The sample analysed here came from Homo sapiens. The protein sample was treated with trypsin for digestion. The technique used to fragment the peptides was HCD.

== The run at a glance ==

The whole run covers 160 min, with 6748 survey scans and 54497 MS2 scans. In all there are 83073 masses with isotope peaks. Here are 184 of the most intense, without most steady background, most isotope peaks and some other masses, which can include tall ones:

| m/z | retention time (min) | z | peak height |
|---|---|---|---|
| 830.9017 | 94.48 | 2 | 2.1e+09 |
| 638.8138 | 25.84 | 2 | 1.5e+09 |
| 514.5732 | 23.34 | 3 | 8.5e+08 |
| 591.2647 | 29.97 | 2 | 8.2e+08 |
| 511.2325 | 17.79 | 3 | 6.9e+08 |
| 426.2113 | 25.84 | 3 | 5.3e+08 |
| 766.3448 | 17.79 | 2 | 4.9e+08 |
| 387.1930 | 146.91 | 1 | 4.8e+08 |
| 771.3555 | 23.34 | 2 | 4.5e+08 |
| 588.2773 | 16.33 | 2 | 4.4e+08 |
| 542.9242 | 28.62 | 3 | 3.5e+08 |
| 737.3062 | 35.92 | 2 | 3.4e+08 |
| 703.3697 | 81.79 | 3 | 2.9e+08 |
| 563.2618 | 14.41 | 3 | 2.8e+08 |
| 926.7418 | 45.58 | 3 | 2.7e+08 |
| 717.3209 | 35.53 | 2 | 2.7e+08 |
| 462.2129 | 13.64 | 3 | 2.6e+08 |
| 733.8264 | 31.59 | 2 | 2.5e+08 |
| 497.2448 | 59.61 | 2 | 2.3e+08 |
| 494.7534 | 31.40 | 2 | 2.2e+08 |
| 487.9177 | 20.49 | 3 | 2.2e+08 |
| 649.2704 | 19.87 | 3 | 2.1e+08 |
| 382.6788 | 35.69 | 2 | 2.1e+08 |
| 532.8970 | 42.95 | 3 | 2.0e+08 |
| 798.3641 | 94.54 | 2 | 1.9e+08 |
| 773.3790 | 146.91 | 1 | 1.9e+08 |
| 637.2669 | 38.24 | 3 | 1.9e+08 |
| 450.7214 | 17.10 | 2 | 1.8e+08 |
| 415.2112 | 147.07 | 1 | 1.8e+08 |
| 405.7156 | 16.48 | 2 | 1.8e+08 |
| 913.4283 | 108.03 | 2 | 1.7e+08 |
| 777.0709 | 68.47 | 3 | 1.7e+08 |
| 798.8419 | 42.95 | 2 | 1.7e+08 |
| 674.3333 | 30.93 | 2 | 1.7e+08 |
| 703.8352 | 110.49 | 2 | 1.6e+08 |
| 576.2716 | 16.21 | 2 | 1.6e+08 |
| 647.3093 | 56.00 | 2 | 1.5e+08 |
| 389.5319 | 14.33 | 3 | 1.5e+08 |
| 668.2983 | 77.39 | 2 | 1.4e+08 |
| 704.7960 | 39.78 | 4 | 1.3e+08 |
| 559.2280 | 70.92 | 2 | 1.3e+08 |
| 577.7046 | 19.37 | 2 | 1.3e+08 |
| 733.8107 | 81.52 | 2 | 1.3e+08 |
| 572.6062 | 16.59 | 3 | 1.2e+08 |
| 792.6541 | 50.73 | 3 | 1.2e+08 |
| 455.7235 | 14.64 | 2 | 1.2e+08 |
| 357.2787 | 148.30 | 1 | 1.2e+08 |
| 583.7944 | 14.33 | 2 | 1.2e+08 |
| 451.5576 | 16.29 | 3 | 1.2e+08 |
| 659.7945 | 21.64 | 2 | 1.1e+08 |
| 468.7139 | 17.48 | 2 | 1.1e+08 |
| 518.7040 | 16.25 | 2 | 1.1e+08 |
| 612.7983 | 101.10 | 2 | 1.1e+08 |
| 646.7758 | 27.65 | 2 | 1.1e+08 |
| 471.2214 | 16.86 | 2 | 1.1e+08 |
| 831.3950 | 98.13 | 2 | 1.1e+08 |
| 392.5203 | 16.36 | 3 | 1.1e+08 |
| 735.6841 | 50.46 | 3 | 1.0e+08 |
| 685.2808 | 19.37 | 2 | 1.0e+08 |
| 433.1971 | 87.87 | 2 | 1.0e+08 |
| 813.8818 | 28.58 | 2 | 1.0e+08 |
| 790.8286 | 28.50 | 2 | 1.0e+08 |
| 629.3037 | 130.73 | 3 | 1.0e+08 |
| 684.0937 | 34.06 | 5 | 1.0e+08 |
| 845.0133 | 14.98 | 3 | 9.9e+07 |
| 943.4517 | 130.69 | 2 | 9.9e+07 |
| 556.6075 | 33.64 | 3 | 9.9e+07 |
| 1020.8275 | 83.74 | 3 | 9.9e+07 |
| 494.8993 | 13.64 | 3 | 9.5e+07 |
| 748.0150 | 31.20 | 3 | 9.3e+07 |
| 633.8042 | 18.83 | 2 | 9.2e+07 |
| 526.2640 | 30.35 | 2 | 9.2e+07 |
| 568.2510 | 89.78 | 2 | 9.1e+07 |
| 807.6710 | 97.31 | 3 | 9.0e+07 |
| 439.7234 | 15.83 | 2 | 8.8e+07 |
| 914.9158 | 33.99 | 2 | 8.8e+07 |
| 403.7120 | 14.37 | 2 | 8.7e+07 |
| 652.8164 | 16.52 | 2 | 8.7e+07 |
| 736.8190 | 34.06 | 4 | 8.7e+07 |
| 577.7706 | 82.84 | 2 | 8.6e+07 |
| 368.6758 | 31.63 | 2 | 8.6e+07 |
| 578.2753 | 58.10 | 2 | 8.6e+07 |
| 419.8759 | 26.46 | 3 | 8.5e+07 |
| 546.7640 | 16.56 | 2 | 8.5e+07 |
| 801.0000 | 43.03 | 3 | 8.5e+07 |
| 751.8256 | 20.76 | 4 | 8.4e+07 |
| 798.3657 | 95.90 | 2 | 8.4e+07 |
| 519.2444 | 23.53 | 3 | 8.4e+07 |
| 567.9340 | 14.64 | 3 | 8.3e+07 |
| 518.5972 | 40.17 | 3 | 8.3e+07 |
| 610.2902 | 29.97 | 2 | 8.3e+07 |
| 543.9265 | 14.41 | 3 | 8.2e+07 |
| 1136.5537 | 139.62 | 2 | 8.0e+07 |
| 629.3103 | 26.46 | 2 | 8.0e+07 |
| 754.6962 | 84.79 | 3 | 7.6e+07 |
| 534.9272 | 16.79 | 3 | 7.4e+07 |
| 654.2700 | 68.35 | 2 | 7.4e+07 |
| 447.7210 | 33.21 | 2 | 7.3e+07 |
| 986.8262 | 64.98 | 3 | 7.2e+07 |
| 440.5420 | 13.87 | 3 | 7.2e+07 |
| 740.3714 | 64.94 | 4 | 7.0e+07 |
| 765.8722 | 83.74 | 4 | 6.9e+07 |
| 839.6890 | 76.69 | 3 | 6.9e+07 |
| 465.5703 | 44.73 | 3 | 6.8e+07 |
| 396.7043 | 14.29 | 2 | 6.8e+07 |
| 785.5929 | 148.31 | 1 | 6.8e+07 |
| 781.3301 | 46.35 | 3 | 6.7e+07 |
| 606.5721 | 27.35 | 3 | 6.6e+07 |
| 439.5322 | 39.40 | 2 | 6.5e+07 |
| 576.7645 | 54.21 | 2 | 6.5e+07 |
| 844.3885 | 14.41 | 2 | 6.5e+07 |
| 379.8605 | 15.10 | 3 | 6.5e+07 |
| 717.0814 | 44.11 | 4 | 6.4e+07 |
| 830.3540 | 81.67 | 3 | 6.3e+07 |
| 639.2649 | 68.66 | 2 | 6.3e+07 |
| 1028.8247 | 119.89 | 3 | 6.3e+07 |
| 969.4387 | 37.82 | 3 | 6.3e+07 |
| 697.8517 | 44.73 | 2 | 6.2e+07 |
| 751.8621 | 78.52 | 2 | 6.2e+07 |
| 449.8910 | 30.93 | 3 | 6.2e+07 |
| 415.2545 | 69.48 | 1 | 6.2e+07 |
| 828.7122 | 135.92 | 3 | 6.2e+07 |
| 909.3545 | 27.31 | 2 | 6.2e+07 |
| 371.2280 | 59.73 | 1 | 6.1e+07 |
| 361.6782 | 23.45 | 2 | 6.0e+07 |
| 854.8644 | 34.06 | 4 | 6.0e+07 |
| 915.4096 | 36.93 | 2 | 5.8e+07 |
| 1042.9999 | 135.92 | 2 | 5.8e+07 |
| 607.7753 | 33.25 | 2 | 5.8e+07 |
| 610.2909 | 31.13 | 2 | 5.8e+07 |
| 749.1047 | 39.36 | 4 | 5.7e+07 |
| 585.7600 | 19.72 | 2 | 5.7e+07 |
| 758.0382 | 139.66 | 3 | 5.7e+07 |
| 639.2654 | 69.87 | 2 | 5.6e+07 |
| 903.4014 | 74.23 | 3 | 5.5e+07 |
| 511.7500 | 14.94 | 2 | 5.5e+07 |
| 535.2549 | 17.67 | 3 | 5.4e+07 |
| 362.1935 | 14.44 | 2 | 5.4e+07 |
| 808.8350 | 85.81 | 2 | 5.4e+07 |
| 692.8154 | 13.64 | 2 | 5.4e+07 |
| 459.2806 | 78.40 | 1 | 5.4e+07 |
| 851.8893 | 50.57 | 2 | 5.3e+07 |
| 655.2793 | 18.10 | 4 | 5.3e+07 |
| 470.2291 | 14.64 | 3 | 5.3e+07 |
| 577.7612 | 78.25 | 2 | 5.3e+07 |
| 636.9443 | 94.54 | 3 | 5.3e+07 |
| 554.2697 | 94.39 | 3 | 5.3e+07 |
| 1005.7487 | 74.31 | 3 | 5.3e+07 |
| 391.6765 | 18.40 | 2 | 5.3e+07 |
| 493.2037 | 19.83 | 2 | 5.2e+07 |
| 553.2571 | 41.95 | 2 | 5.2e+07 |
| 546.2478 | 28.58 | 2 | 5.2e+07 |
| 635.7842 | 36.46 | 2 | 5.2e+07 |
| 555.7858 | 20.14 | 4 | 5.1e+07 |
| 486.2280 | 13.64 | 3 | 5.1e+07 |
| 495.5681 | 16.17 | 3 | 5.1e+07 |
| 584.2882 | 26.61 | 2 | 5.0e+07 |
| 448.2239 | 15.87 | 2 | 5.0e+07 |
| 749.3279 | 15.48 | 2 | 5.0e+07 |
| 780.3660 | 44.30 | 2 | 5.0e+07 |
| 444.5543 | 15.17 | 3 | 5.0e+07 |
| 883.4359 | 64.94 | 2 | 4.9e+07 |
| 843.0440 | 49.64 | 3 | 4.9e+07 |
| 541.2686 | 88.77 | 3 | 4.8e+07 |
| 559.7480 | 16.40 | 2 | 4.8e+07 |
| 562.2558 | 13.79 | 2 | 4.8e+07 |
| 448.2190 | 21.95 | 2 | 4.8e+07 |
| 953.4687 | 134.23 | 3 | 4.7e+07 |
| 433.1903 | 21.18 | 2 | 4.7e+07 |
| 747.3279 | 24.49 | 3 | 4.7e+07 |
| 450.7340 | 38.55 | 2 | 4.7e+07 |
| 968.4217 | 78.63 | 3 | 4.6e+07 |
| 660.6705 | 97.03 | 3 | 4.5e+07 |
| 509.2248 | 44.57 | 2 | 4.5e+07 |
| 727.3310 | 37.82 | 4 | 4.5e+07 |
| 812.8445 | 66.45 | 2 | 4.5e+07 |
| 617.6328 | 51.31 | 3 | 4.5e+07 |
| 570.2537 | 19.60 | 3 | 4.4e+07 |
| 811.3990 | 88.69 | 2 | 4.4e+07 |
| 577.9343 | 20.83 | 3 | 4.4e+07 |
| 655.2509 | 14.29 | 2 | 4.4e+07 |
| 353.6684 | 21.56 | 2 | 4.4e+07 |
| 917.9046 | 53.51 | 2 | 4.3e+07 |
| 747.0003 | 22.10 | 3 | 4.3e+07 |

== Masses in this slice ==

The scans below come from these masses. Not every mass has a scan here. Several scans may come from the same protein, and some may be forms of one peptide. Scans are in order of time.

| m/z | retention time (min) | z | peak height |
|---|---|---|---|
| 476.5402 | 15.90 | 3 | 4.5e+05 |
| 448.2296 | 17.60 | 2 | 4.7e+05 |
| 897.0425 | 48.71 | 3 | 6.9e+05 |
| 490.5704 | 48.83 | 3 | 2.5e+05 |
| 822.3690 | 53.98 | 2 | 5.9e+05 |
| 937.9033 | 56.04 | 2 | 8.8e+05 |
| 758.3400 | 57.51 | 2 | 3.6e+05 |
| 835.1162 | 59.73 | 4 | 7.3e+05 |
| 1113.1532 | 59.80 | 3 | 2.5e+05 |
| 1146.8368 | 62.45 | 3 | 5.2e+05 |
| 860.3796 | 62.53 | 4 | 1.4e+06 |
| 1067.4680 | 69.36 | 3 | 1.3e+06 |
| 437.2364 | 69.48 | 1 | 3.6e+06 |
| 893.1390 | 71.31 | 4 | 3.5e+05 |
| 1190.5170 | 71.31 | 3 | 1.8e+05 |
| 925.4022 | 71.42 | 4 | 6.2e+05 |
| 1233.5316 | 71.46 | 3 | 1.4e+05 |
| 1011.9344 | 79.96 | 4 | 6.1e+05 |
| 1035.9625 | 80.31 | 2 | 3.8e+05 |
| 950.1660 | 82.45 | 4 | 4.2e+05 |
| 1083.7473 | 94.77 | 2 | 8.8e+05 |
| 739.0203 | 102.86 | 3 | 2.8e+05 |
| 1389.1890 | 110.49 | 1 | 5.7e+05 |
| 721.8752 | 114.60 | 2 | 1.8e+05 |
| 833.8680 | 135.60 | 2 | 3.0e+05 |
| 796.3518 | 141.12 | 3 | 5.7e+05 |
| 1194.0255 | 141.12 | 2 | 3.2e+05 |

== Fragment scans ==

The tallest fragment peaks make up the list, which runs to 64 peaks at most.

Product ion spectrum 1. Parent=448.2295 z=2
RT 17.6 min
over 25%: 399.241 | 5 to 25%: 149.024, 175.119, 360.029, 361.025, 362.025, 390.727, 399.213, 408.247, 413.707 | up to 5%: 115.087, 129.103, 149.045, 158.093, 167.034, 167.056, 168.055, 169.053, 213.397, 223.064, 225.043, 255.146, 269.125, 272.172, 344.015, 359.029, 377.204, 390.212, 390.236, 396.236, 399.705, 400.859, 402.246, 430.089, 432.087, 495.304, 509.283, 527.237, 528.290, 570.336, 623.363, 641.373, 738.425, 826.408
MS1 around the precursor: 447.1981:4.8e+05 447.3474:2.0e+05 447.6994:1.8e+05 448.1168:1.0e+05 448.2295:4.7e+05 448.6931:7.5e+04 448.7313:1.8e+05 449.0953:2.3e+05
Best match: RLGS(+79.97)VQR (0.99)
Protein: RNA ligase 1 (RLIG1, Q8N999)
Marked peaks: y1-NH3 = 158.093, y1 = 175.119, b4-H3PO4 = 396.236, parent-H3PO4^2 = 399.241, y3 = 402.246, b5-H3PO4 = 495.304, y5-H3PO4 = 528.290, b6-H3PO4 = 623.363, y6-H3PO4 = 641.373

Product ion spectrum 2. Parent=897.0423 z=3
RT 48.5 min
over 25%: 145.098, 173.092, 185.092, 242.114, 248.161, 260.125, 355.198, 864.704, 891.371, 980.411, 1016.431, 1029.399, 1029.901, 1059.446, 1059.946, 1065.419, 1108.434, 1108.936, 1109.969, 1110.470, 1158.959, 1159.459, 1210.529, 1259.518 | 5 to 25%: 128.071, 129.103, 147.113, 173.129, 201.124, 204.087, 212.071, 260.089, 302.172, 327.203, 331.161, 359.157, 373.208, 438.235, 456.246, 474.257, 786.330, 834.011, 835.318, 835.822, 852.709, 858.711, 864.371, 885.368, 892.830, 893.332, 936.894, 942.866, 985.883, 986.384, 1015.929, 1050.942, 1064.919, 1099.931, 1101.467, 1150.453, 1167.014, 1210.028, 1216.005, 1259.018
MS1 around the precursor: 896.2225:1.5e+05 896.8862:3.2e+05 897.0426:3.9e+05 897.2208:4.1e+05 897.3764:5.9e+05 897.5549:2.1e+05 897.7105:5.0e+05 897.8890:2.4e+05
Best match: TASLTSASSVDGSRPQAC(+57.02)THSES(+79.97)SEG (0.25) / TASLTSASSVDGSRPQAC(+57.02)THS(+79.97)ESSEG (0.20) / TASLTSASSVDGSRPQAC(+57.02)T(+79.97)HSESSEG (0.20) / TASLTSASSVDGS(+79.97)RPQAC(+57.02)THSESSEG (0.15)
Protein: Protein NDRG4 (NDRG4, Q9ULP0), if the peptide is right
Marked peaks (best match): a2 = 145.098, b2 = 173.092, int. SL-CO = 173.129, int. SL = 201.124, b3-H2O = 242.114, int. DGS = 260.089, b3 = 260.125, int. SLT = 302.172, b4-H2O = 355.198, int. SVDG = 359.157, b4 = 373.208, b5-H2O = 456.246, b5 = 474.257, y15-H3PO4^2 = 786.330, y15^2 = 835.318, y15^2 iso1 = 835.822, parent-NH3^3 = 891.371, y16^2 = 892.830, y16^2 iso1 = 893.332, y18-H3PO4^2 = 936.894, y19-H3PO4^2 = 980.411, y18^2 = 985.883, y18^2 iso1 = 986.384, y20-H3PO4^2 = 1015.929, y20-H3PO4^2 iso1 = 1016.431, y19^2 = 1029.399, y19^2 iso1 = 1029.901, y21-H3PO4^2 = 1059.446, y21-H3PO4^2 iso1 = 1059.946, y20^2 = 1064.919, y20^2 iso1 = 1065.419, y21-NH3^2 = 1099.931, y21^2 = 1108.434, y22-H3PO4^2 = 1109.969, y22-H3PO4^2 iso1 = 1110.470, y22-NH3^2 = 1150.453, y22^2 = 1158.959, y22^2 iso1 = 1159.459, y24-H3PO4^2 = 1210.028, y24^2 = 1259.018

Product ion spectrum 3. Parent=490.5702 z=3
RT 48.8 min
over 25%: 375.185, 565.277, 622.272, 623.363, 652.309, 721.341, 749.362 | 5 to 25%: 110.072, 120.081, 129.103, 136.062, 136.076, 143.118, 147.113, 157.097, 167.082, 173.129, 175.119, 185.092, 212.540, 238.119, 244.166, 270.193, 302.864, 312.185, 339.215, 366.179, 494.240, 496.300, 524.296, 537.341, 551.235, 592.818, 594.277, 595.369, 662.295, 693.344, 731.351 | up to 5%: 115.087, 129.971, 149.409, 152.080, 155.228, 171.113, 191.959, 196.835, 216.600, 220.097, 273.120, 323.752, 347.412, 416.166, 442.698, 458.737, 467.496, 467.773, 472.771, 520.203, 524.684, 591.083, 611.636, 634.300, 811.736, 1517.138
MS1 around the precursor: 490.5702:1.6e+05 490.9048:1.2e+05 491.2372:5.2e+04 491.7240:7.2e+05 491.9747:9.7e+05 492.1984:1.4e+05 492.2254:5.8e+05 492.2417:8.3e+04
Best match: RLS(+79.97)GGAVPSASMTR (0.99)
Protein: Protein NDRG4 (NDRG4, Q9ULP0)
Marked peaks: int. AV-CO = 143.118, int. PS-CO = 157.097, int. PS-H2O = 167.082, int. AV = 171.113, y1 = 175.119, int. PS = 185.092, b2 = 270.193, b7-H3PO4^2 = 312.185, b3-H3PO4 = 339.215, y7-H2O^2 = 366.179, y7^2 = 375.185, y4 = 494.240, b6-H3PO4 = 524.296, b5 = 551.235, y5 = 565.277, a6 = 594.277, b6 = 622.272, b7-H3PO4 = 623.363, y6-H2O = 634.300, y6 = 652.309, a7 = 693.344, b7 = 721.341, y7-H2O = 731.351, y7 = 749.362

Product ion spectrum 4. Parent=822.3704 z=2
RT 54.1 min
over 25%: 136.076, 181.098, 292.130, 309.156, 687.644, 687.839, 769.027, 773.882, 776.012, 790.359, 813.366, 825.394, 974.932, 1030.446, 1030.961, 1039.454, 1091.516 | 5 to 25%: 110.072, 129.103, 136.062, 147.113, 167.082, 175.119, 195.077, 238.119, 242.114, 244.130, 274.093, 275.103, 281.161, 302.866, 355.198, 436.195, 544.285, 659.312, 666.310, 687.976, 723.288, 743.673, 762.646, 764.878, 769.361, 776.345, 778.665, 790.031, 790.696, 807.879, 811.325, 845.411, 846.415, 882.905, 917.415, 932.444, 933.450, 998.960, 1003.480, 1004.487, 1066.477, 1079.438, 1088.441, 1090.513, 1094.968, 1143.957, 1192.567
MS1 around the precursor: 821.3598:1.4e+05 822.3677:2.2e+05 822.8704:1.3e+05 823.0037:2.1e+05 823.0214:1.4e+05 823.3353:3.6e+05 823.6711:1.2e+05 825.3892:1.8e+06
Best match: TASLT(+79.97)SASSVDGSRPQ (0.40) / TAS(+79.97)LTSASSVDGSRPQ (0.30) / T(+79.97)ASLTSASSVDGSRPQ (0.15)
Protein: Protein NDRG4 (NDRG4, Q9ULP0)
Marked peaks (best match): b3-H2O = 242.114, y2 = 244.130, b4-H2O = 355.198, y5 = 544.285, y6 = 659.312, parent-H2O^2 = 813.366, y8 = 845.411, y8 iso1 = 846.415, y9 = 932.444, y10 = 1003.480, y11 = 1090.513

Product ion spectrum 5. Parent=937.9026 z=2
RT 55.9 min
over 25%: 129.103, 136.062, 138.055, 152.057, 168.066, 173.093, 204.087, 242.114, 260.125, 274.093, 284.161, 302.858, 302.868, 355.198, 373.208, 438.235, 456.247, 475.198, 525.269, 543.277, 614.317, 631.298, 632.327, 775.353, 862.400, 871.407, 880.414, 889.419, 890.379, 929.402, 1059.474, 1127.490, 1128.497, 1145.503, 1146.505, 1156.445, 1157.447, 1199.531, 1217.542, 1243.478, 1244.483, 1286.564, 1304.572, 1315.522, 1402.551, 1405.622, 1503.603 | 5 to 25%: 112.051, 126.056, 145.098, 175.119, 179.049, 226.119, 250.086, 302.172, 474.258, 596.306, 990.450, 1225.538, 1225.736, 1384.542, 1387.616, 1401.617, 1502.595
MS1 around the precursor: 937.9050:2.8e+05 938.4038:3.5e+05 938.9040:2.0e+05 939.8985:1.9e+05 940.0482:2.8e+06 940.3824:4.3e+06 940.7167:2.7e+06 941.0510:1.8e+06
Best match: TASLTSASS(+79.97)VDGSRPQAC(+57.02) (0.95)
Protein: Protein NDRG4 (NDRG4, Q9ULP0)
Marked peaks: a2 = 145.098, b2 = 173.093, y1 = 179.049, int. PQ = 226.119, b3-H2O = 242.114, y2 = 250.086, b3 = 260.125, int. SLT-H2O = 284.161, int. SLT = 302.172, b4-H2O = 355.198, b4 = 373.208, b5-H2O = 456.247, b5 = 474.258, y4 = 475.198, b6-H2O = 543.277, b7-H2O = 614.317, y5 = 631.298, b7 = 632.327, y7 = 775.353, y8 = 890.379, y11-H3PO4 = 1145.503, y10 = 1156.445, y10 iso1 = 1157.447, y11 = 1243.478, y11 iso1 = 1244.483, y14 = 1502.595

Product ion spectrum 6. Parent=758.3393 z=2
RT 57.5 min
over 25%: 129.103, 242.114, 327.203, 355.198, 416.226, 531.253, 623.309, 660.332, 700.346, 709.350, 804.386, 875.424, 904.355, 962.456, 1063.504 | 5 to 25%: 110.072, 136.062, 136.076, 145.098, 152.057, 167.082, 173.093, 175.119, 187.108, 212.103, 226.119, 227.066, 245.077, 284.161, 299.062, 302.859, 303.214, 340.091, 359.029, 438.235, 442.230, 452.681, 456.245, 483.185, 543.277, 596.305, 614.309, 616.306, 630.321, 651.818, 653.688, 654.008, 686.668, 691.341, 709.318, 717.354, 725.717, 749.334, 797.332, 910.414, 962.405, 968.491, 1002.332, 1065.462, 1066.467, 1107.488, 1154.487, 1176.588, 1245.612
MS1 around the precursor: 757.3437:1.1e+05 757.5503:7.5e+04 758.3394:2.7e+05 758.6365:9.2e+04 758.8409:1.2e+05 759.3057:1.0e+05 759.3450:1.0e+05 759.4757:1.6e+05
Against scan 5, this peptide measures about 359.13 Da lighter. The peaks in common include scan 5's b2. Shifted by that mass: scan 5's y7 to 416.226 (y4 here), y8 to 531.253 (y5 here).
Best match: TAS(+79.97)LTSASSVDGSRP (0.98)
Protein: Protein NDRG4 (NDRG4, Q9ULP0)
Marked peaks: a2 = 145.098, b2 = 173.093, int. SV = 187.108, b3-H3PO4 = 242.114, b3 = 340.091, b4-H3PO4 = 355.198, y4 = 416.226, b5-H3PO4 = 456.245, y5 = 531.253, b6-H3PO4 = 543.277, y13-H3PO4^2 = 623.309, y6 = 630.321, b14-H3PO4^2 = 651.818, parent-H3PO4^2 = 709.350, y7 = 717.354, parent-H2O^2 = 749.334, y8 = 804.386, y9 = 875.424, y10 = 962.456, y11 = 1063.504, y12 = 1176.588, y13-H3PO4 = 1245.612

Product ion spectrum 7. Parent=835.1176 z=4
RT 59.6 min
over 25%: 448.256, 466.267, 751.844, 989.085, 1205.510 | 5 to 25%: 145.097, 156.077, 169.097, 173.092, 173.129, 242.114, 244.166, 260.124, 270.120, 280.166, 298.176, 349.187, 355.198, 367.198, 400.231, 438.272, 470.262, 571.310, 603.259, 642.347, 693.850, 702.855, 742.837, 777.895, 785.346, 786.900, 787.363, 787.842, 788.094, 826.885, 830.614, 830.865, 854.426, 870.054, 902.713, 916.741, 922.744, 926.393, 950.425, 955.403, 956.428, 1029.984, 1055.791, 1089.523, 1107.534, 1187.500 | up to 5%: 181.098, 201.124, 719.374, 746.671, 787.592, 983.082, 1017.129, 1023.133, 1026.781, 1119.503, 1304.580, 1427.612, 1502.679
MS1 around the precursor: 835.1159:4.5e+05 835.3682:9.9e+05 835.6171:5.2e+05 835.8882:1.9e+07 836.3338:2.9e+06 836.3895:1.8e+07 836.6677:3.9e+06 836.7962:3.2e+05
Best match: TASLTSAS(+79.97)SVDGSRPQAC(+57.02)THSESSEGLGQVNH (0.30) / TASLTSASS(+79.97)VDGSRPQAC(+57.02)THSESSEGLGQVNH (0.30) / TASLTS(+79.97)ASSVDGSRPQAC(+57.02)THSESSEGLGQVNH (0.10)
Protein: Protein NDRG4 (NDRG4, Q9ULP0), if the peptide is right
Marked peaks (best match): a2 = 145.097, y1 = 156.077, b2 = 173.092, b3-H2O = 242.114, b3 = 260.124, y2 = 270.120, b4-H2O = 355.198, y21^3 = 746.671, parent-H2O^4 = 830.614, parent-NH3^4 = 830.865, y25^3 = 902.713, y26^3 = 926.393, y27^3 = 955.403, y28^3 = 989.085, y29^3 = 1026.781, y30^3 = 1055.791, y21^2 = 1119.503, y25-H3PO4^2 = 1304.580

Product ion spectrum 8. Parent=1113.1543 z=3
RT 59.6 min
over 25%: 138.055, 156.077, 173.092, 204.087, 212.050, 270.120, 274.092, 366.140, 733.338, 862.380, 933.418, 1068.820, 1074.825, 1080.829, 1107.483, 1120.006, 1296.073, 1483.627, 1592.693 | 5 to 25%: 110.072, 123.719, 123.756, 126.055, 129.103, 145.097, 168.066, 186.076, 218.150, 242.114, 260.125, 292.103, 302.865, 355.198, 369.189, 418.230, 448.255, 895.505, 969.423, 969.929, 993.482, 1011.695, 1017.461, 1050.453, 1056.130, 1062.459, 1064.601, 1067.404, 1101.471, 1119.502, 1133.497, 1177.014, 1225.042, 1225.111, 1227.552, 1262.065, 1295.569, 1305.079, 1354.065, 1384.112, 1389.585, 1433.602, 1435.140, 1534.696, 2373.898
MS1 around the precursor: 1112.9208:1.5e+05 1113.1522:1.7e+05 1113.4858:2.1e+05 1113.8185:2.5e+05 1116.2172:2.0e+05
Best match: TASLTS(+79.97)ASSVDGSRPQAC(+57.02)THSESSEGLGQVNH (0.35) / TASLTSAS(+79.97)SVDGSRPQAC(+57.02)THSESSEGLGQVNH (0.25) / TASLTSASS(+79.97)VDGSRPQAC(+57.02)THSESSEGLGQVNH (0.15) / TASLT(+79.97)SASSVDGSRPQAC(+57.02)THSESSEGLGQVNH (0.10)
Protein: Protein NDRG4 (NDRG4, Q9ULP0)
Marked peaks (best match): imm H = 110.072, a2 = 145.097, y1 = 156.077, b2 = 173.092, b3-H2O = 242.114, b3 = 260.125, y2 = 270.120, b4-H2O = 355.198, y3 = 369.189, y18^2 = 969.423, y18^2 iso1 = 969.929, parent-NH3^3 = 1107.483, y21^2 = 1119.502, y21^2 iso1 = 1120.006, y22^2 = 1177.014, y25-NH3^2 = 1305.079

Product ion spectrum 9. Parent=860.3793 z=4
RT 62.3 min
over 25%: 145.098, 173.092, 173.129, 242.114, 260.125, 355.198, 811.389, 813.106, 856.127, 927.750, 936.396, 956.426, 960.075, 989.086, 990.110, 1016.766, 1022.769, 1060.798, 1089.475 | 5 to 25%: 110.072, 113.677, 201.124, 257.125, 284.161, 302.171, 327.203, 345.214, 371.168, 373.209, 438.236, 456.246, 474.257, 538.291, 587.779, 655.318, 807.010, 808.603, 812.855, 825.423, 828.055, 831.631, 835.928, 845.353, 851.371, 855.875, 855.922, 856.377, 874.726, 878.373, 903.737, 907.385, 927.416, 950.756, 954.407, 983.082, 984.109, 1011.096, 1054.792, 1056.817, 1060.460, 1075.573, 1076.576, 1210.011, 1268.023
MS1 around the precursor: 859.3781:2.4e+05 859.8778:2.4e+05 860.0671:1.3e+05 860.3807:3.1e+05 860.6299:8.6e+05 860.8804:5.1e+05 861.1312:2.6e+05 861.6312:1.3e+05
Best match: TASLTSASSVDGS(+79.97)RPQAC(+57.02)THSESSEGLGQVNHT (0.30) / TASLTSAS(+79.97)SVDGSRPQAC(+57.02)THSESSEGLGQVNHT (0.15) / TASLTSASS(+79.97)VDGSRPQAC(+57.02)THSESSEGLGQVNHT (0.10) / TASLTSASSVDGSRPQAC(+57.02)THS(+79.97)ESSEGLGQVNHT (0.10)
Protein: Protein NDRG4 (NDRG4, Q9ULP0), if the peptide is right
Marked peaks (best match): imm H = 110.072, a2 = 145.098, b2 = 173.092, int. SL-CO = 173.129, int. SL = 201.124, b3-H2O = 242.114, y2 = 257.125, b3 = 260.125, int. SLT-H2O = 284.161, int. SLT = 302.171, a4 = 345.214, b4-H2O = 355.198, y3 = 371.168, b4 = 373.209, b5-H2O = 456.246, b5 = 474.257, y6 = 655.318, y22^3 = 807.010, y8 = 825.423, y23^3 = 845.353, parent-H2O^4 = 855.875, parent-NH3^4 = 856.127, parent-NH3^4 iso1 = 856.377, y24^3 = 878.373, y17^2 = 907.385, y26^3 = 936.396, y27^3 = 960.075, y28^3 = 989.086, y29^3 = 1022.769, y30^3 = 1060.460, y30^3 iso1 = 1060.798, y31^3 = 1089.475, y22^2 = 1210.011

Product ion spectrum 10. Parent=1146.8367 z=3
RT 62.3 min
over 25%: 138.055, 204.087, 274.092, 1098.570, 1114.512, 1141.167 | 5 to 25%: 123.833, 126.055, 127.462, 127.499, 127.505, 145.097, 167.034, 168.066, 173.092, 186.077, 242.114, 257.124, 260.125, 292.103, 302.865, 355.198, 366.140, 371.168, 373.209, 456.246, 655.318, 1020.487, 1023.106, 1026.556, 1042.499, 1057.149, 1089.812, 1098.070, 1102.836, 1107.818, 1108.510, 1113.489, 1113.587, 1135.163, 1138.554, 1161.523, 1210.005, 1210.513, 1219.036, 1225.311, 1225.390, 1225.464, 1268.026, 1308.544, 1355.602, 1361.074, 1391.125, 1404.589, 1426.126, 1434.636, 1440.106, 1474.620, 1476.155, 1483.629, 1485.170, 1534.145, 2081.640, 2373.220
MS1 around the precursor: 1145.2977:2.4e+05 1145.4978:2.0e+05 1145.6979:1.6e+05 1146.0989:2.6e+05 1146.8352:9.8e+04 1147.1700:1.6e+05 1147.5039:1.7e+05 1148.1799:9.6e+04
Best match: TASLTSASSVDGSRPQAC(+57.02)THSESS(+79.97)EGLGQVNHT (0.20) / TASLTSASSVDGSRPQAC(+57.02)THSES(+79.97)SEGLGQVNHT (0.15) / TASLTSASSVDGSRPQAC(+57.02)THS(+79.97)ESSEGLGQVNHT (0.15) / TASLTSASSVDGSRPQAC(+57.02)T(+79.97)HSESSEGLGQVNHT (0.05)
Protein: Protein NDRG4 (NDRG4, Q9ULP0), if the peptide is right
Marked peaks (best match): a2 = 145.097, b2 = 173.092, b3-H2O = 242.114, y2 = 257.124, b3 = 260.125, b4-H2O = 355.198, y3 = 371.168, b4 = 373.209, b5-H2O = 456.246, y6 = 655.318, b11 = 1020.487, parent-NH3^3 = 1141.167, y22^2 = 1210.005, y24-NH3^2 = 1308.544, y28-NH3^2 = 1474.620

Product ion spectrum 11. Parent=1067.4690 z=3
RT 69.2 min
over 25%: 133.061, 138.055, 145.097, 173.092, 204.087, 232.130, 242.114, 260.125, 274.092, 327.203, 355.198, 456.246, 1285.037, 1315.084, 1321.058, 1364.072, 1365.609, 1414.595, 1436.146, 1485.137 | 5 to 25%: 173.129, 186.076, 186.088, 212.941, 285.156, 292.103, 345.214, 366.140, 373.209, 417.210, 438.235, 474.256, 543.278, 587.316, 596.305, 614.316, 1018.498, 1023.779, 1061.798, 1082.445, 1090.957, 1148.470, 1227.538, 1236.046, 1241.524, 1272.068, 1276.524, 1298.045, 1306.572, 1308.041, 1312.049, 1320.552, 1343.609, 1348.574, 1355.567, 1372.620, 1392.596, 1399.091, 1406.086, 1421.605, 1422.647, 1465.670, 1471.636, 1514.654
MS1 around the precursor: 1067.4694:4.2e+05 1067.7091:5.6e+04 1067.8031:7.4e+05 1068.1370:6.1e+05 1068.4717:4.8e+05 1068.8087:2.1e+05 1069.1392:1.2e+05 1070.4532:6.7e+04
Best match: TASLTSASSVDGSRPQAC(+57.02)THSES(+79.97)SEGLGQVN (0.25) / TASLTSASSVDGSRPQAC(+57.02)THS(+79.97)ESSEGLGQVN (0.25) / TASLTSASSVDGSRPQAC(+57.02)THSESS(+79.97)EGLGQVN (0.15) / TASLTSASSVDGS(+79.97)RPQAC(+57.02)THSESSEGLGQVN (0.10)
Protein: Protein NDRG4 (NDRG4, Q9ULP0), if the peptide is right
Marked peaks (best match): y1 = 133.061, a2 = 145.097, b2 = 173.092, int. GQ = 186.088, y2 = 232.130, b3-H2O = 242.114, b3 = 260.125, int. GQV = 285.156, a4 = 345.214, b4-H2O = 355.198, b4 = 373.209, y4 = 417.210, b5-H2O = 456.246, b5 = 474.256, b6-H2O = 543.278, y6 = 587.316, b7-H2O = 614.316, parent-NH3^3 = 1061.798, y20-NH3^2 = 1082.445, y20^2 = 1090.957, y21^2 = 1148.470, y24-H3PO4^2 = 1236.046, y23^2 = 1241.524, y24-NH3^2 = 1276.524, y24^2 = 1285.037, y25-NH3^2 = 1312.049, y26-H3PO4^2 = 1315.084, y25^2 = 1320.552, y25^2 iso1 = 1321.058, b27-H3PO4^2 = 1343.609, y26-NH3^2 = 1355.567, y26^2 = 1364.072, y27-H3PO4^2 = 1365.609, b27^2 = 1392.596, y27-NH3^2 = 1406.086, y27^2 = 1414.595, b29-H3PO4^2 = 1436.146, y29-H3PO4^2 = 1465.670, b29^2 = 1485.137, y29^2 = 1514.654

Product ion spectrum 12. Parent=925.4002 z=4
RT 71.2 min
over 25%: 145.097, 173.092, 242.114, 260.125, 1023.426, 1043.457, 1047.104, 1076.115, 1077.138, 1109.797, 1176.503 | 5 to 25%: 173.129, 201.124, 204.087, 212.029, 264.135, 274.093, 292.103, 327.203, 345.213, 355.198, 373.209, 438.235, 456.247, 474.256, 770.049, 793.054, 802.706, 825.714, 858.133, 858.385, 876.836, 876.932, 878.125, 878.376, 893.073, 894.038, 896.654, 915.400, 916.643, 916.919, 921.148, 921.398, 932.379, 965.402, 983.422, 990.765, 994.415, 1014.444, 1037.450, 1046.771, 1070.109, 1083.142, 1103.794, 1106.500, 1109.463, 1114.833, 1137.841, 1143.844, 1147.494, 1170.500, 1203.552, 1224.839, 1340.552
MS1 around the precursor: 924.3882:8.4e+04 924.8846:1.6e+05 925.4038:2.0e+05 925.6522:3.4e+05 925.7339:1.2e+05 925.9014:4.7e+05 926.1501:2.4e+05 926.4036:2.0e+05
Best match: TASLTSAS(+79.97)SVDGSRPQAC(+57.02)THSESSEGLGQVNHTME (0.15) / TASLTSASS(+79.97)VDGSRPQAC(+57.02)THSESSEGLGQVNHTME (0.15) / TASLTSASSVDGS(+79.97)RPQAC(+57.02)THSESSEGLGQVNHTME (0.10) / TASLTS(+79.97)ASSVDGSRPQAC(+57.02)THSESSEGLGQVNHTME (0.05)
Protein: Protein NDRG4 (NDRG4, Q9ULP0), if the peptide is right
Marked peaks (best match): a2 = 145.097, b2 = 173.092, b3-H2O = 242.114, b3 = 260.125, a4 = 345.213, b4-H2O = 355.198, b4 = 373.209, b5-H2O = 456.247, b5 = 474.256, y7 = 858.385, y8 = 915.400, parent-NH3^4 = 921.148, parent-NH3^4 iso1 = 921.398, y29^3 = 1046.771, y31^3 = 1109.463

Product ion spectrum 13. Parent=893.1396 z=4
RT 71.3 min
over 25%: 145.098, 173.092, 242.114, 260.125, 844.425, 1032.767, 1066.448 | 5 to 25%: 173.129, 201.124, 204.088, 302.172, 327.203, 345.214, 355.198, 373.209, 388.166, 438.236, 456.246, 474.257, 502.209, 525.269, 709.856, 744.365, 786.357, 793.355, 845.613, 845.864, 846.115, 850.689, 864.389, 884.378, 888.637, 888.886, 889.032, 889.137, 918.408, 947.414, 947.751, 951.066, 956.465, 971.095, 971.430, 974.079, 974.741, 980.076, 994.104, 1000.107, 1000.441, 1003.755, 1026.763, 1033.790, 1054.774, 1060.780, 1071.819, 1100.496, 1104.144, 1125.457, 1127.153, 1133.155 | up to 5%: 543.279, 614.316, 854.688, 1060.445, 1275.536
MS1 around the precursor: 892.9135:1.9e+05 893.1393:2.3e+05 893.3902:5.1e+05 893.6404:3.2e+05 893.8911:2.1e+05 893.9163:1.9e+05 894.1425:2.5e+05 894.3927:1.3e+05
Best match: TASLTSASSVDGSRPQAC(+57.02)THS(+79.97)ESSEGLGQVNHTM (0.20) / TASLTSASSVDGSRPQAC(+57.02)THSES(+79.97)SEGLGQVNHTM (0.20) / TASLTSASSVDGSRPQAC(+57.02)THSESS(+79.97)EGLGQVNHTM (0.20) / TASLTSASSVDGSRPQAC(+57.02)T(+79.97)HSESSEGLGQVNHTM (0.10)
Protein: Protein NDRG4 (NDRG4, Q9ULP0), if the peptide is right
Marked peaks (best match): a2 = 145.098, b2 = 173.092, int. SL-CO = 173.129, int. SL = 201.124, b3-H2O = 242.114, b3 = 260.125, int. SLT = 302.172, a4 = 345.214, b4-H2O = 355.198, b4 = 373.209, y3 = 388.166, b5-H2O = 456.246, b5 = 474.257, y4 = 502.209, b6-H2O = 543.279, b7-H2O = 614.316, y7 = 786.357, y23^3 = 850.689, parent-H2O^4 = 888.637, parent-NH3^4 = 888.886, y24^3 = 889.032, parent-NH3^4 iso1 = 889.137, y26^3 = 951.066, y9 = 956.465, y27^3 = 980.076, y28^3 = 1003.755, y29^3 = 1032.767, y30^3 = 1066.448, y31^3 = 1104.144, y20^2 = 1125.457, y32^3 = 1133.155, y23^2 = 1275.536

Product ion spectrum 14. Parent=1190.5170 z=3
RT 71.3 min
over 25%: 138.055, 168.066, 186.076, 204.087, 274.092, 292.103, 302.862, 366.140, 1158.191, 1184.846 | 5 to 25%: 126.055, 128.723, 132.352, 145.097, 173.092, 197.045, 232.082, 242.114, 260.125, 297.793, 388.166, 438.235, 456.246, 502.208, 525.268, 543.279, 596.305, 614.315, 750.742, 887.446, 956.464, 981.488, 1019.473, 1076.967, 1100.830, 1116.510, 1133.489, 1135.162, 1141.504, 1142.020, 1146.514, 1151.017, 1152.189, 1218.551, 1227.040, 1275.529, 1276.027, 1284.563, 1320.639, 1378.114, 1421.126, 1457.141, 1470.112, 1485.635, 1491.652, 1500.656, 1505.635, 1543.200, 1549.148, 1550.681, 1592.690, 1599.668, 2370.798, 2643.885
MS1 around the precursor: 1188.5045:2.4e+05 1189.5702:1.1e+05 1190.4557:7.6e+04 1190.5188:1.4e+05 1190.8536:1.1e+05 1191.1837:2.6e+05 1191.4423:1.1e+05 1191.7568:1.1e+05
Best match: TASLTSASSVDGSRPQAC(+57.02)THS(+79.97)ESSEGLGQVNHTM (0.20) / TASLTSASSVDGSRPQAC(+57.02)THSESS(+79.97)EGLGQVNHTM (0.15) / TASLTSASSVDGSRPQAC(+57.02)THSES(+79.97)SEGLGQVNHTM (0.15) / TASLTSASSVDGSRPQAC(+57.02)T(+79.97)HSESSEGLGQVNHTM (0.05)
Protein: Protein NDRG4 (NDRG4, Q9ULP0), if the peptide is right
Marked peaks (best match): a2 = 145.097, b2 = 173.092, b3-H2O = 242.114, b3 = 260.125, y3 = 388.166, b5-H2O = 456.246, y4 = 502.208, b6-H2O = 543.279, b7-H2O = 614.315, b10-H2O = 887.446, y9 = 956.464, parent-NH3^3 = 1184.846, y23^2 = 1275.529, y23^2 iso1 = 1276.027, b14 = 1320.639

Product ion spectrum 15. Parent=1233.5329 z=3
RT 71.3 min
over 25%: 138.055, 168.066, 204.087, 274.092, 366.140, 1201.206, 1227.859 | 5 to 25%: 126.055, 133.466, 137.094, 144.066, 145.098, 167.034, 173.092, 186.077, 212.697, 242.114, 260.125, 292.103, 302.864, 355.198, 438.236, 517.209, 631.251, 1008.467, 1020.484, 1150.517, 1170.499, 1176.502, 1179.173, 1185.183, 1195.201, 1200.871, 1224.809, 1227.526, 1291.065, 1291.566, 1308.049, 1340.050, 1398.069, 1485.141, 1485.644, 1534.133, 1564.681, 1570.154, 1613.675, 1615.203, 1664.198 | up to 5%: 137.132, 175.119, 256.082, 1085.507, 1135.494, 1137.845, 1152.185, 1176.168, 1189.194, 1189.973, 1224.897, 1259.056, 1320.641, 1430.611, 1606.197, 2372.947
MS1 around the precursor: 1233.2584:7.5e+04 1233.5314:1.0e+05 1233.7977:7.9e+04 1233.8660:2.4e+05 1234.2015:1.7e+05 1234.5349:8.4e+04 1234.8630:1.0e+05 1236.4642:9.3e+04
Best match: TASLTSASSVDGSRPQAC(+57.02)THSES(+79.97)SEGLGQVNHTME (0.45) / TASLTSASSVDGSRPQAC(+57.02)THS(+79.97)ESSEGLGQVNHTME (0.25) / TASLTSASSVDGSRPQAC(+57.02)T(+79.97)HSESSEGLGQVNHTME (0.10) / TASLTSASSVDGSRPQAC(+57.02)THSESS(+79.97)EGLGQVNHTME (0.10)
Protein: Protein NDRG4 (NDRG4, Q9ULP0)
Marked peaks (best match): a2 = 145.098, b2 = 173.092, b3-H2O = 242.114, b3 = 260.125, b4-H2O = 355.198, y4 = 517.209, y5 = 631.251, b11 = 1020.484, y10 = 1085.507, b23-H3PO4^2 = 1150.517, y33^3 = 1176.168, y33^3 iso1 = 1176.502, y21^2 = 1189.973, parent-H3PO4^3 = 1200.871, parent-H2O^3 = 1227.526, parent-NH3^3 = 1227.859, y24-H3PO4^2 = 1291.065, y24-H3PO4^2 iso1 = 1291.566, b14 = 1320.641, y24^2 = 1340.050, b29^2 = 1485.141, b29^2 iso1 = 1485.644, y28^2 = 1534.133

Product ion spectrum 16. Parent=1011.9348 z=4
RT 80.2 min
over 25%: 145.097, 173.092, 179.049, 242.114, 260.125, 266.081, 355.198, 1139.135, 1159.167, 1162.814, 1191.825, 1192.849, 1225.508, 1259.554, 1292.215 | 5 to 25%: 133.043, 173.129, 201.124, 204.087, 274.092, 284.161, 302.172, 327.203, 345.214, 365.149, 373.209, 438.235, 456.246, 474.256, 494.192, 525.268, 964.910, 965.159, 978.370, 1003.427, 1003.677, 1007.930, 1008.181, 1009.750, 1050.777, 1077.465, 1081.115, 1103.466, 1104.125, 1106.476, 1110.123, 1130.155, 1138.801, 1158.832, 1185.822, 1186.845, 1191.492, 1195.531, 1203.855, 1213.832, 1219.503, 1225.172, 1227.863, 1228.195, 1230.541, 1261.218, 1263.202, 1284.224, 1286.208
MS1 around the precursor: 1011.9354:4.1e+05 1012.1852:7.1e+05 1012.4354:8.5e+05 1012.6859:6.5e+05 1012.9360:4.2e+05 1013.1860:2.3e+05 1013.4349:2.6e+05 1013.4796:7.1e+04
Best match: TASLTSAS(+79.97)SVDGSRPQAC(+57.02)THSESSEGLGQVNHTMEVSC(+57.02) (0.15) / TASLTSASS(+79.97)VDGSRPQAC(+57.02)THSESSEGLGQVNHTMEVSC(+57.02) (0.15) / TASLTSASSVDGS(+79.97)RPQAC(+57.02)THSESSEGLGQVNHTMEVSC(+57.02) (0.05) / TASLTSASSVDGSRPQAC(+57.02)THS(+79.97)ESSEGLGQVNHTMEVSC(+57.02) (0.05)
Protein: Protein NDRG4 (NDRG4, Q9ULP0), if the peptide is right
Marked peaks (best match): imm C(cam) = 133.043, a2 = 145.097, b2 = 173.092, y1 = 179.049, b3-H2O = 242.114, b3 = 260.125, y2 = 266.081, int. SLT-H2O = 284.161, int. SLT = 302.172, a4 = 345.214, b4-H2O = 355.198, y3 = 365.149, b4 = 373.209, b5-H2O = 456.246, b5 = 474.256, y4 = 494.192

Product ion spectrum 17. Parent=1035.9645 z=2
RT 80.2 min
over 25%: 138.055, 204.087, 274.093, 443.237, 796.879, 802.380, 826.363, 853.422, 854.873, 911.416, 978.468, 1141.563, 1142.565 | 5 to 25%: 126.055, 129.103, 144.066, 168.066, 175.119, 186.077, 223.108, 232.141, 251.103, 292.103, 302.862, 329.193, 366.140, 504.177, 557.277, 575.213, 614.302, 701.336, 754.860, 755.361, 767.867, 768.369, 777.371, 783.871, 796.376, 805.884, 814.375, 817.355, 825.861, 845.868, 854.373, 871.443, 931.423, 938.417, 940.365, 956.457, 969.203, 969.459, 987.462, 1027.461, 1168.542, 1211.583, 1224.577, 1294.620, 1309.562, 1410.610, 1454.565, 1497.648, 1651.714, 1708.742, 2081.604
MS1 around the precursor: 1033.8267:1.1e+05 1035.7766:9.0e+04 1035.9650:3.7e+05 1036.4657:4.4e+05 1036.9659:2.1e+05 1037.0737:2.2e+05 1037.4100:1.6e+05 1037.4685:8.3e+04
Best match: SYLGPGSTS(+79.97)PLETSGNPNGR (0.70) / SYLGPGST(+79.97)SPLETSGNPNGR (0.15) / SYLGPGS(+79.97)TSPLETSGNPNGR (0.10)
Protein: Sodium-dependent neutral amino acid transporter SLC6A17 (SLC6A17, Q9H1V8)
Marked peaks (best match): y1 = 175.119, a2 = 223.108, y2 = 232.141, b2 = 251.103, y4 = 443.237, y5 = 557.277, y6 = 614.302, y7 = 701.336, y8 = 802.380, y16-NH3^2 = 817.355, y16^2 = 825.861, y17^2 = 854.373, y9 = 931.423, y11 = 1141.563

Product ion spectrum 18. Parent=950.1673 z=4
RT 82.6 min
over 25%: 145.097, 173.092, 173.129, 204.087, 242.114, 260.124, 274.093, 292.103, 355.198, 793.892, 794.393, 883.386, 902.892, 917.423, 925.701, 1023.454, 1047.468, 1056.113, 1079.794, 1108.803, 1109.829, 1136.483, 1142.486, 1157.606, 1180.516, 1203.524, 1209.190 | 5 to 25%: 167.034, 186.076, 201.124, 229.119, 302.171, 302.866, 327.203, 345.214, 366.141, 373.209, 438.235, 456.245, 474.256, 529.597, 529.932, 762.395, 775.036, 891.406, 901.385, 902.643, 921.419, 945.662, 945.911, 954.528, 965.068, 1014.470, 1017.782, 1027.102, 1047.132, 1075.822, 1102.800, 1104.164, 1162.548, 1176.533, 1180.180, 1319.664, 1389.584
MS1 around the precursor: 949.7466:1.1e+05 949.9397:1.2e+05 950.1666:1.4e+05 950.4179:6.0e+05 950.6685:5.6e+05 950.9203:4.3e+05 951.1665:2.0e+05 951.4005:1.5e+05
Best match: TASLTSASSVDGS(+79.97)RPQAC(+57.02)THSESSEGLGQVNHTMEV (0.15) / TASLTSASS(+79.97)VDGSRPQAC(+57.02)THSESSEGLGQVNHTMEV (0.15) / TASLTSAS(+79.97)SVDGSRPQAC(+57.02)THSESSEGLGQVNHTMEV (0.15) / TASLTSASSVDGSRPQAC(+57.02)THS(+79.97)ESSEGLGQVNHTMEV (0.15)
Protein: Protein NDRG4 (NDRG4, Q9ULP0), if the peptide is right
Marked peaks (best match): a2 = 145.097, b2 = 173.092, int. SL-CO = 173.129, int. SL = 201.124, y2-H2O = 229.119, b3-H2O = 242.114, b3 = 260.124, int. SLT = 302.171, a4 = 345.214, b4-H2O = 355.198, b4 = 373.209, b5-H2O = 456.245, b5 = 474.256, parent-H2O^4 = 945.662, parent-NH3^4 = 945.911, y26^3 = 965.068, y9 = 1014.470, b30^3 = 1023.454, y28^3 = 1027.102, y29^3 = 1056.113, y30^3 = 1079.794, y31^3 = 1108.803, y32^3 = 1142.486, y33^3 = 1180.180, y33^3 iso1 = 1180.516, y34^3 = 1209.190, y25^2 = 1389.584

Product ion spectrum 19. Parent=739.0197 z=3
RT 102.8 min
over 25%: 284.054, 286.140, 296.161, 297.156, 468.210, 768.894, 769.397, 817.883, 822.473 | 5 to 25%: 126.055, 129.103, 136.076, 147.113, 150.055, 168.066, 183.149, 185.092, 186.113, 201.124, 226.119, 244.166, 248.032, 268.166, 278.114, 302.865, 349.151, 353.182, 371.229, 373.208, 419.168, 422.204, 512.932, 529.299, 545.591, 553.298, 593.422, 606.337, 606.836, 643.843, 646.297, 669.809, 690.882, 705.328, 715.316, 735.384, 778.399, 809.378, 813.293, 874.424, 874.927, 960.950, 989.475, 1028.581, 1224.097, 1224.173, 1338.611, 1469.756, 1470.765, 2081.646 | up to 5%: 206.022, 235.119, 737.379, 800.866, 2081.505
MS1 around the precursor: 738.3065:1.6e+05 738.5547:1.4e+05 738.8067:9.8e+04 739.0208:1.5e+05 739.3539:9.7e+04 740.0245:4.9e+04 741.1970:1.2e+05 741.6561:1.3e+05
Best match: (-17.03)-QALGDIPQAPHDS(+79.97)PPVSPTPK (0.99)
Protein: Rho guanine nucleotide exchange factor 25 (ARHGEF25, Q86VW2)
Marked peaks: y1-H2O = 129.103, y1 = 147.113, int. SP = 185.092, int. PQ = 226.119, int. PH = 235.119, y2 = 244.166, a3 = 268.166, int. LGD = 286.140, b3 = 296.161, int. PQA = 297.156, b4 = 353.182, b5 = 468.210, y5 = 529.299, int. PQAPHD = 646.297, y12^2 = 669.809, y13^2 = 705.328, y15-H3PO4^2 = 768.894, y15-H3PO4^2 iso1 = 769.397, y15^2 = 817.883, y8 = 822.473, y16^2 = 874.424, y16^2 iso1 = 874.927, y9 = 989.475, y12 = 1338.611

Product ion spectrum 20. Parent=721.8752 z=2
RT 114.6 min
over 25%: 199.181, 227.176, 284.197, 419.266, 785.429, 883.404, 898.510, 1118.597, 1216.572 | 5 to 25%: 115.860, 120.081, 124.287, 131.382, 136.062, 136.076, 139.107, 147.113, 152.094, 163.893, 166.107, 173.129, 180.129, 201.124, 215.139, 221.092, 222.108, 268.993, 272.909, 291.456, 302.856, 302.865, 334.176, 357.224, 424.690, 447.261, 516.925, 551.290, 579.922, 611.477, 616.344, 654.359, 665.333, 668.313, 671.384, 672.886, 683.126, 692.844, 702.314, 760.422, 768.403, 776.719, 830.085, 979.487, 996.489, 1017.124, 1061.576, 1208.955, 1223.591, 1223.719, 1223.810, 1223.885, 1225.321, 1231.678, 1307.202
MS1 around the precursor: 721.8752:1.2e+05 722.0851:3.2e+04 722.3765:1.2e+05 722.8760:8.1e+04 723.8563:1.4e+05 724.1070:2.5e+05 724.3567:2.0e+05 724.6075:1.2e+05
Best match: ILGYLNTNVLS(+79.97)R (0.99)
Protein: Sodium-dependent neutral amino acid transporter SLC6A17 (SLC6A17, Q9H1V8)
Marked peaks: imm Y = 136.076, a2 = 199.181, int. GY = 221.092, b2 = 227.176, b3 = 284.197, int. LGY = 334.176, y3-H3PO4 = 357.224, a4 = 419.266, b4 = 447.261, y11-H3PO4^2 = 616.344, y11^2 = 665.333, y5 = 668.313, y6-H3PO4 = 671.384, parent-H3PO4^2 = 672.886, y7-H3PO4 = 785.429, y7 = 883.404, y8-H3PO4 = 898.510, y8 = 996.489, y9-H3PO4 = 1061.576, y10-H3PO4 = 1118.597, y10 = 1216.572, y11-H3PO4 = 1231.678

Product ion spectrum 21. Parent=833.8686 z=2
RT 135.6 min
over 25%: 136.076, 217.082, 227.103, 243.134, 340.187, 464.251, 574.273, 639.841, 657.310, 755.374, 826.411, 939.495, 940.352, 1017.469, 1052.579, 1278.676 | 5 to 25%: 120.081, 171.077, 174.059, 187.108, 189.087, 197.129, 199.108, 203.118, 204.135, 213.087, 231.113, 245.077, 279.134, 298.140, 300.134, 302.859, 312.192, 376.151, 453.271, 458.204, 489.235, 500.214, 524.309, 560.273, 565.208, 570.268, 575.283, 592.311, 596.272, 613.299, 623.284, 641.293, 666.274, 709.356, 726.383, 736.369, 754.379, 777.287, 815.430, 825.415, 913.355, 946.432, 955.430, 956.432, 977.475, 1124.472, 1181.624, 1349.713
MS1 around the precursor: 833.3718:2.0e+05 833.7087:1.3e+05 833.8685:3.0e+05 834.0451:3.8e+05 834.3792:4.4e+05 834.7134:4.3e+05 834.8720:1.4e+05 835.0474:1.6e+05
Best match: YGSGYLLAST(+79.97)PESEL (0.80) / YGSGYLLAS(+79.97)TPESEL (0.05)
Protein: Sodium-dependent neutral amino acid transporter SLC6A17 (SLC6A17, Q9H1V8)
Marked peaks (best match): imm Y = 136.076, y2-H2O = 243.134, y5 = 574.273, a6 = 613.299, b6-H2O = 623.284, b6 = 641.293, y6-H3PO4 = 657.310, a7 = 726.383, b7-H2O = 736.369, b7 = 754.379, b8 = 825.415, y8 = 913.355

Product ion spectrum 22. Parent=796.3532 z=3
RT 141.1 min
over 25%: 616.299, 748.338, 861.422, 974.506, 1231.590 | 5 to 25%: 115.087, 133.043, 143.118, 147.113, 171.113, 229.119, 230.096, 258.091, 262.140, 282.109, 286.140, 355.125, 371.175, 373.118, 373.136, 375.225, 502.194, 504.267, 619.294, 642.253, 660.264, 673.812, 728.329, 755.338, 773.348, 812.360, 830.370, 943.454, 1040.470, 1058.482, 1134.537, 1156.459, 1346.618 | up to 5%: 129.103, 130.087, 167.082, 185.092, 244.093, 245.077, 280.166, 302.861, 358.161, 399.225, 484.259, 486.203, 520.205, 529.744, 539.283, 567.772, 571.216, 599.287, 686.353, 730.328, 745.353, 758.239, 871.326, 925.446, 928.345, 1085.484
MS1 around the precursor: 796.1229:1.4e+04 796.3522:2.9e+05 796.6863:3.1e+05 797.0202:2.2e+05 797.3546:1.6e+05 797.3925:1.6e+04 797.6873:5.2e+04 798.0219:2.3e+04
Best match: EDQFS(+79.97)ALGLDPC(+57.02)LLEDELDK (0.99)
Protein: Sodium-dependent neutral amino acid transporter SLC6A17 (SLC6A17, Q9H1V8)
Marked peaks: y1-H2O = 129.103, y1-NH3 = 130.087, imm C(cam) = 133.043, int. LG-CO = 143.118, y1 = 147.113, int. LG = 171.113, int. LD = 229.119, int. PC(+57.02)-CO = 230.096, int. DQ = 244.093, b2 = 245.077, int. PC(+57.02) = 258.091, y2 = 262.140, int. GLD = 286.140, b3-H2O = 355.125, int. LED = 358.161, int. PC(+57.02)L = 371.175, int. DPC(+57.02) = 373.118, b3 = 373.136, y3 = 375.225, int. LGLD = 399.225, int. PC(+57.02)LL = 484.259, int. LDPC(+57.02) = 486.203, b4-H2O = 502.194, y4 = 504.267, b4 = 520.205, y9^2 = 567.772, y10^2 = 616.299, y5 = 619.294, b6-H3PO4 = 660.264, y11^2 = 673.812, int. PC(+57.02)LLED = 728.329, y6-H2O = 730.328, y6 = 748.338, b6 = 758.239, b7-H3PO4 = 773.348, b8-H3PO4 = 830.370, y7 = 861.422, b7 = 871.326, b8 = 928.345, b9-H3PO4 = 943.454, y8 = 974.506, b10-H3PO4 = 1058.482, y9 = 1134.537, b10 = 1156.459, y10 = 1231.590, y11 = 1346.618

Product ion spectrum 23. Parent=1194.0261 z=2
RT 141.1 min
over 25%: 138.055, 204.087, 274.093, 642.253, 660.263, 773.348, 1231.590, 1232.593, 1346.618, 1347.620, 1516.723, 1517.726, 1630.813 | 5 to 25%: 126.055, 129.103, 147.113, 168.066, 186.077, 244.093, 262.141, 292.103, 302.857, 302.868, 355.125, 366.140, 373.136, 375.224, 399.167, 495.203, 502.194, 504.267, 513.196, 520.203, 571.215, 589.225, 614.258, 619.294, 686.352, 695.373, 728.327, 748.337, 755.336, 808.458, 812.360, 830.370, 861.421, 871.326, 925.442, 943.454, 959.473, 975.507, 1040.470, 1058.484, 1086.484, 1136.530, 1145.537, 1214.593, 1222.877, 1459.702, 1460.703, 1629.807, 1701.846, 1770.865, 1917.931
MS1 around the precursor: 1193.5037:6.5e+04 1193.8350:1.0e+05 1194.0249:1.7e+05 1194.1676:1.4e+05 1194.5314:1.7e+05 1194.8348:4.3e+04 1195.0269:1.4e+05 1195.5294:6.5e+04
Same neutral mass as scan 22, in a different charge state and at about the same time. Shared peaks include that scan's y2, y3, y4, y5, y6, y7, y10 and y11.
Best match: EDQFS(+79.97)ALGLDPC(+57.02)LLEDELDK (0.99)
Protein: Sodium-dependent neutral amino acid transporter SLC6A17 (SLC6A17, Q9H1V8)
Marked peaks: y1-H2O = 129.103, y1 = 147.113, y2 = 262.141, b3-H2O = 355.125, b3 = 373.136, y3 = 375.224, b4-H2O = 502.194, y4 = 504.267, b4 = 520.203, b5-H3PO4 = 589.225, y5 = 619.294, b6-H3PO4 = 660.263, int. PC(+57.02)LLED = 728.327, y6 = 748.337, b7-H3PO4 = 773.348, b8-H3PO4 = 830.370, y7 = 861.421, b7 = 871.326, b9-H3PO4 = 943.454, b10-H3PO4 = 1058.484, y10 = 1231.590, y10 iso1 = 1232.593, y11 = 1346.618, y11 iso1 = 1347.620, y12 = 1459.702, y12 iso1 = 1460.703, y13 = 1516.723, y13 iso1 = 1517.726, y14 = 1629.807, y14 iso1 = 1630.813

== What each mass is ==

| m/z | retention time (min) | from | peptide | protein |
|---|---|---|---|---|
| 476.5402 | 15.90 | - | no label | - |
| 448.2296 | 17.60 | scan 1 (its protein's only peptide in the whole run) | RLGS(+79.97)VQR | RLIG1 (rests on one peptide) |
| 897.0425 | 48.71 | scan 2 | TASLTSASSVDGSRPQAC(+57.02)THSES(+79.97)SEG (only a guess) | NDRG4, if the peptide is right |
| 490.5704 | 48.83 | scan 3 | RLS(+79.97)GGAVPSASMTR | NDRG4 |
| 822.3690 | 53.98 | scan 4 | TASLT(+79.97)SASSVDGSRPQ (site uncertain) | NDRG4 |
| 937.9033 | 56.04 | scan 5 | TASLTSASS(+79.97)VDGSRPQAC(+57.02) | NDRG4 |
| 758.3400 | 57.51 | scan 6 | TAS(+79.97)LTSASSVDGSRP | NDRG4 |
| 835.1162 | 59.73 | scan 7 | TASLTSAS(+79.97)SVDGSRPQAC(+57.02)THSESSEGLGQVNH (only a guess) | NDRG4, if the peptide is right |
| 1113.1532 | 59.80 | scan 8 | TASLTS(+79.97)ASSVDGSRPQAC(+57.02)THSESSEGLGQVNH (site uncertain) | NDRG4 |
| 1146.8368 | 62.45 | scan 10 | TASLTSASSVDGSRPQAC(+57.02)THSESS(+79.97)EGLGQVNHT (only a guess) | NDRG4, if the peptide is right |
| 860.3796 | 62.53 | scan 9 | TASLTSASSVDGS(+79.97)RPQAC(+57.02)THSESSEGLGQVNHT (only a guess) | NDRG4, if the peptide is right |
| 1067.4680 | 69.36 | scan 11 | TASLTSASSVDGSRPQAC(+57.02)THSES(+79.97)SEGLGQVN (only a guess) | NDRG4, if the peptide is right |
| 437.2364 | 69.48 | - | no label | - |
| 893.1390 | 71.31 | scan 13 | TASLTSASSVDGSRPQAC(+57.02)THS(+79.97)ESSEGLGQVNHTM (only a guess) | NDRG4, if the peptide is right |
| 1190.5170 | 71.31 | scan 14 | TASLTSASSVDGSRPQAC(+57.02)THS(+79.97)ESSEGLGQVNHTM (only a guess) | NDRG4, if the peptide is right |
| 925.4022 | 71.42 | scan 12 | TASLTSAS(+79.97)SVDGSRPQAC(+57.02)THSESSEGLGQVNHTME (only a guess) | NDRG4, if the peptide is right |
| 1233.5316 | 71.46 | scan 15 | TASLTSASSVDGSRPQAC(+57.02)THSES(+79.97)SEGLGQVNHTME (site uncertain) | NDRG4 |
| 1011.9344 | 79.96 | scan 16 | TASLTSAS(+79.97)SVDGSRPQAC(+57.02)THSESSEGLGQVNHTMEVSC(+57.02) (only a guess) | NDRG4, if the peptide is right |
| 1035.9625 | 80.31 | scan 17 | SYLGPGSTS(+79.97)PLETSGNPNGR (site uncertain) | SLC6A17 |
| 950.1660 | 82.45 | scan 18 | TASLTSASSVDGS(+79.97)RPQAC(+57.02)THSESSEGLGQVNHTMEV (only a guess) | NDRG4, if the peptide is right |
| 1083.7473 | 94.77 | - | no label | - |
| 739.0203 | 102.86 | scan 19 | (-17.03)-QALGDIPQAPHDS(+79.97)PPVSPTPK | ARHGEF25 |
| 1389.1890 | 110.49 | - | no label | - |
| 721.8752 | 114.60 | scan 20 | ILGYLNTNVLS(+79.97)R | SLC6A17 |
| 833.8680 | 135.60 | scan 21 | YGSGYLLAST(+79.97)PESEL (site uncertain) | SLC6A17 |
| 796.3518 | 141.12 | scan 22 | EDQFS(+79.97)ALGLDPC(+57.02)LLEDELDK | SLC6A17 |
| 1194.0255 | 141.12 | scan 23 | EDQFS(+79.97)ALGLDPC(+57.02)LLEDELDK | SLC6A17 |

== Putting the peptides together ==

- Scans 3, 4, 5, 6, 8 and 15: 6 peptides of Protein NDRG4 (NDRG4, Q9ULP0). These scans cover residues 296-309 and 315-349 of its 352 residues. Scans 2, 7, 9, 10, 11, 12, 13, 14, 16 and 18 may belong here too.
- Scans 17, 20, 21, 22 and 23: 4 peptides of Sodium-dependent neutral amino acid transporter SLC6A17 (SLC6A17, Q9H1V8). These scans cover residues 374-385, 414-433 and 693-727 of its 727 residues.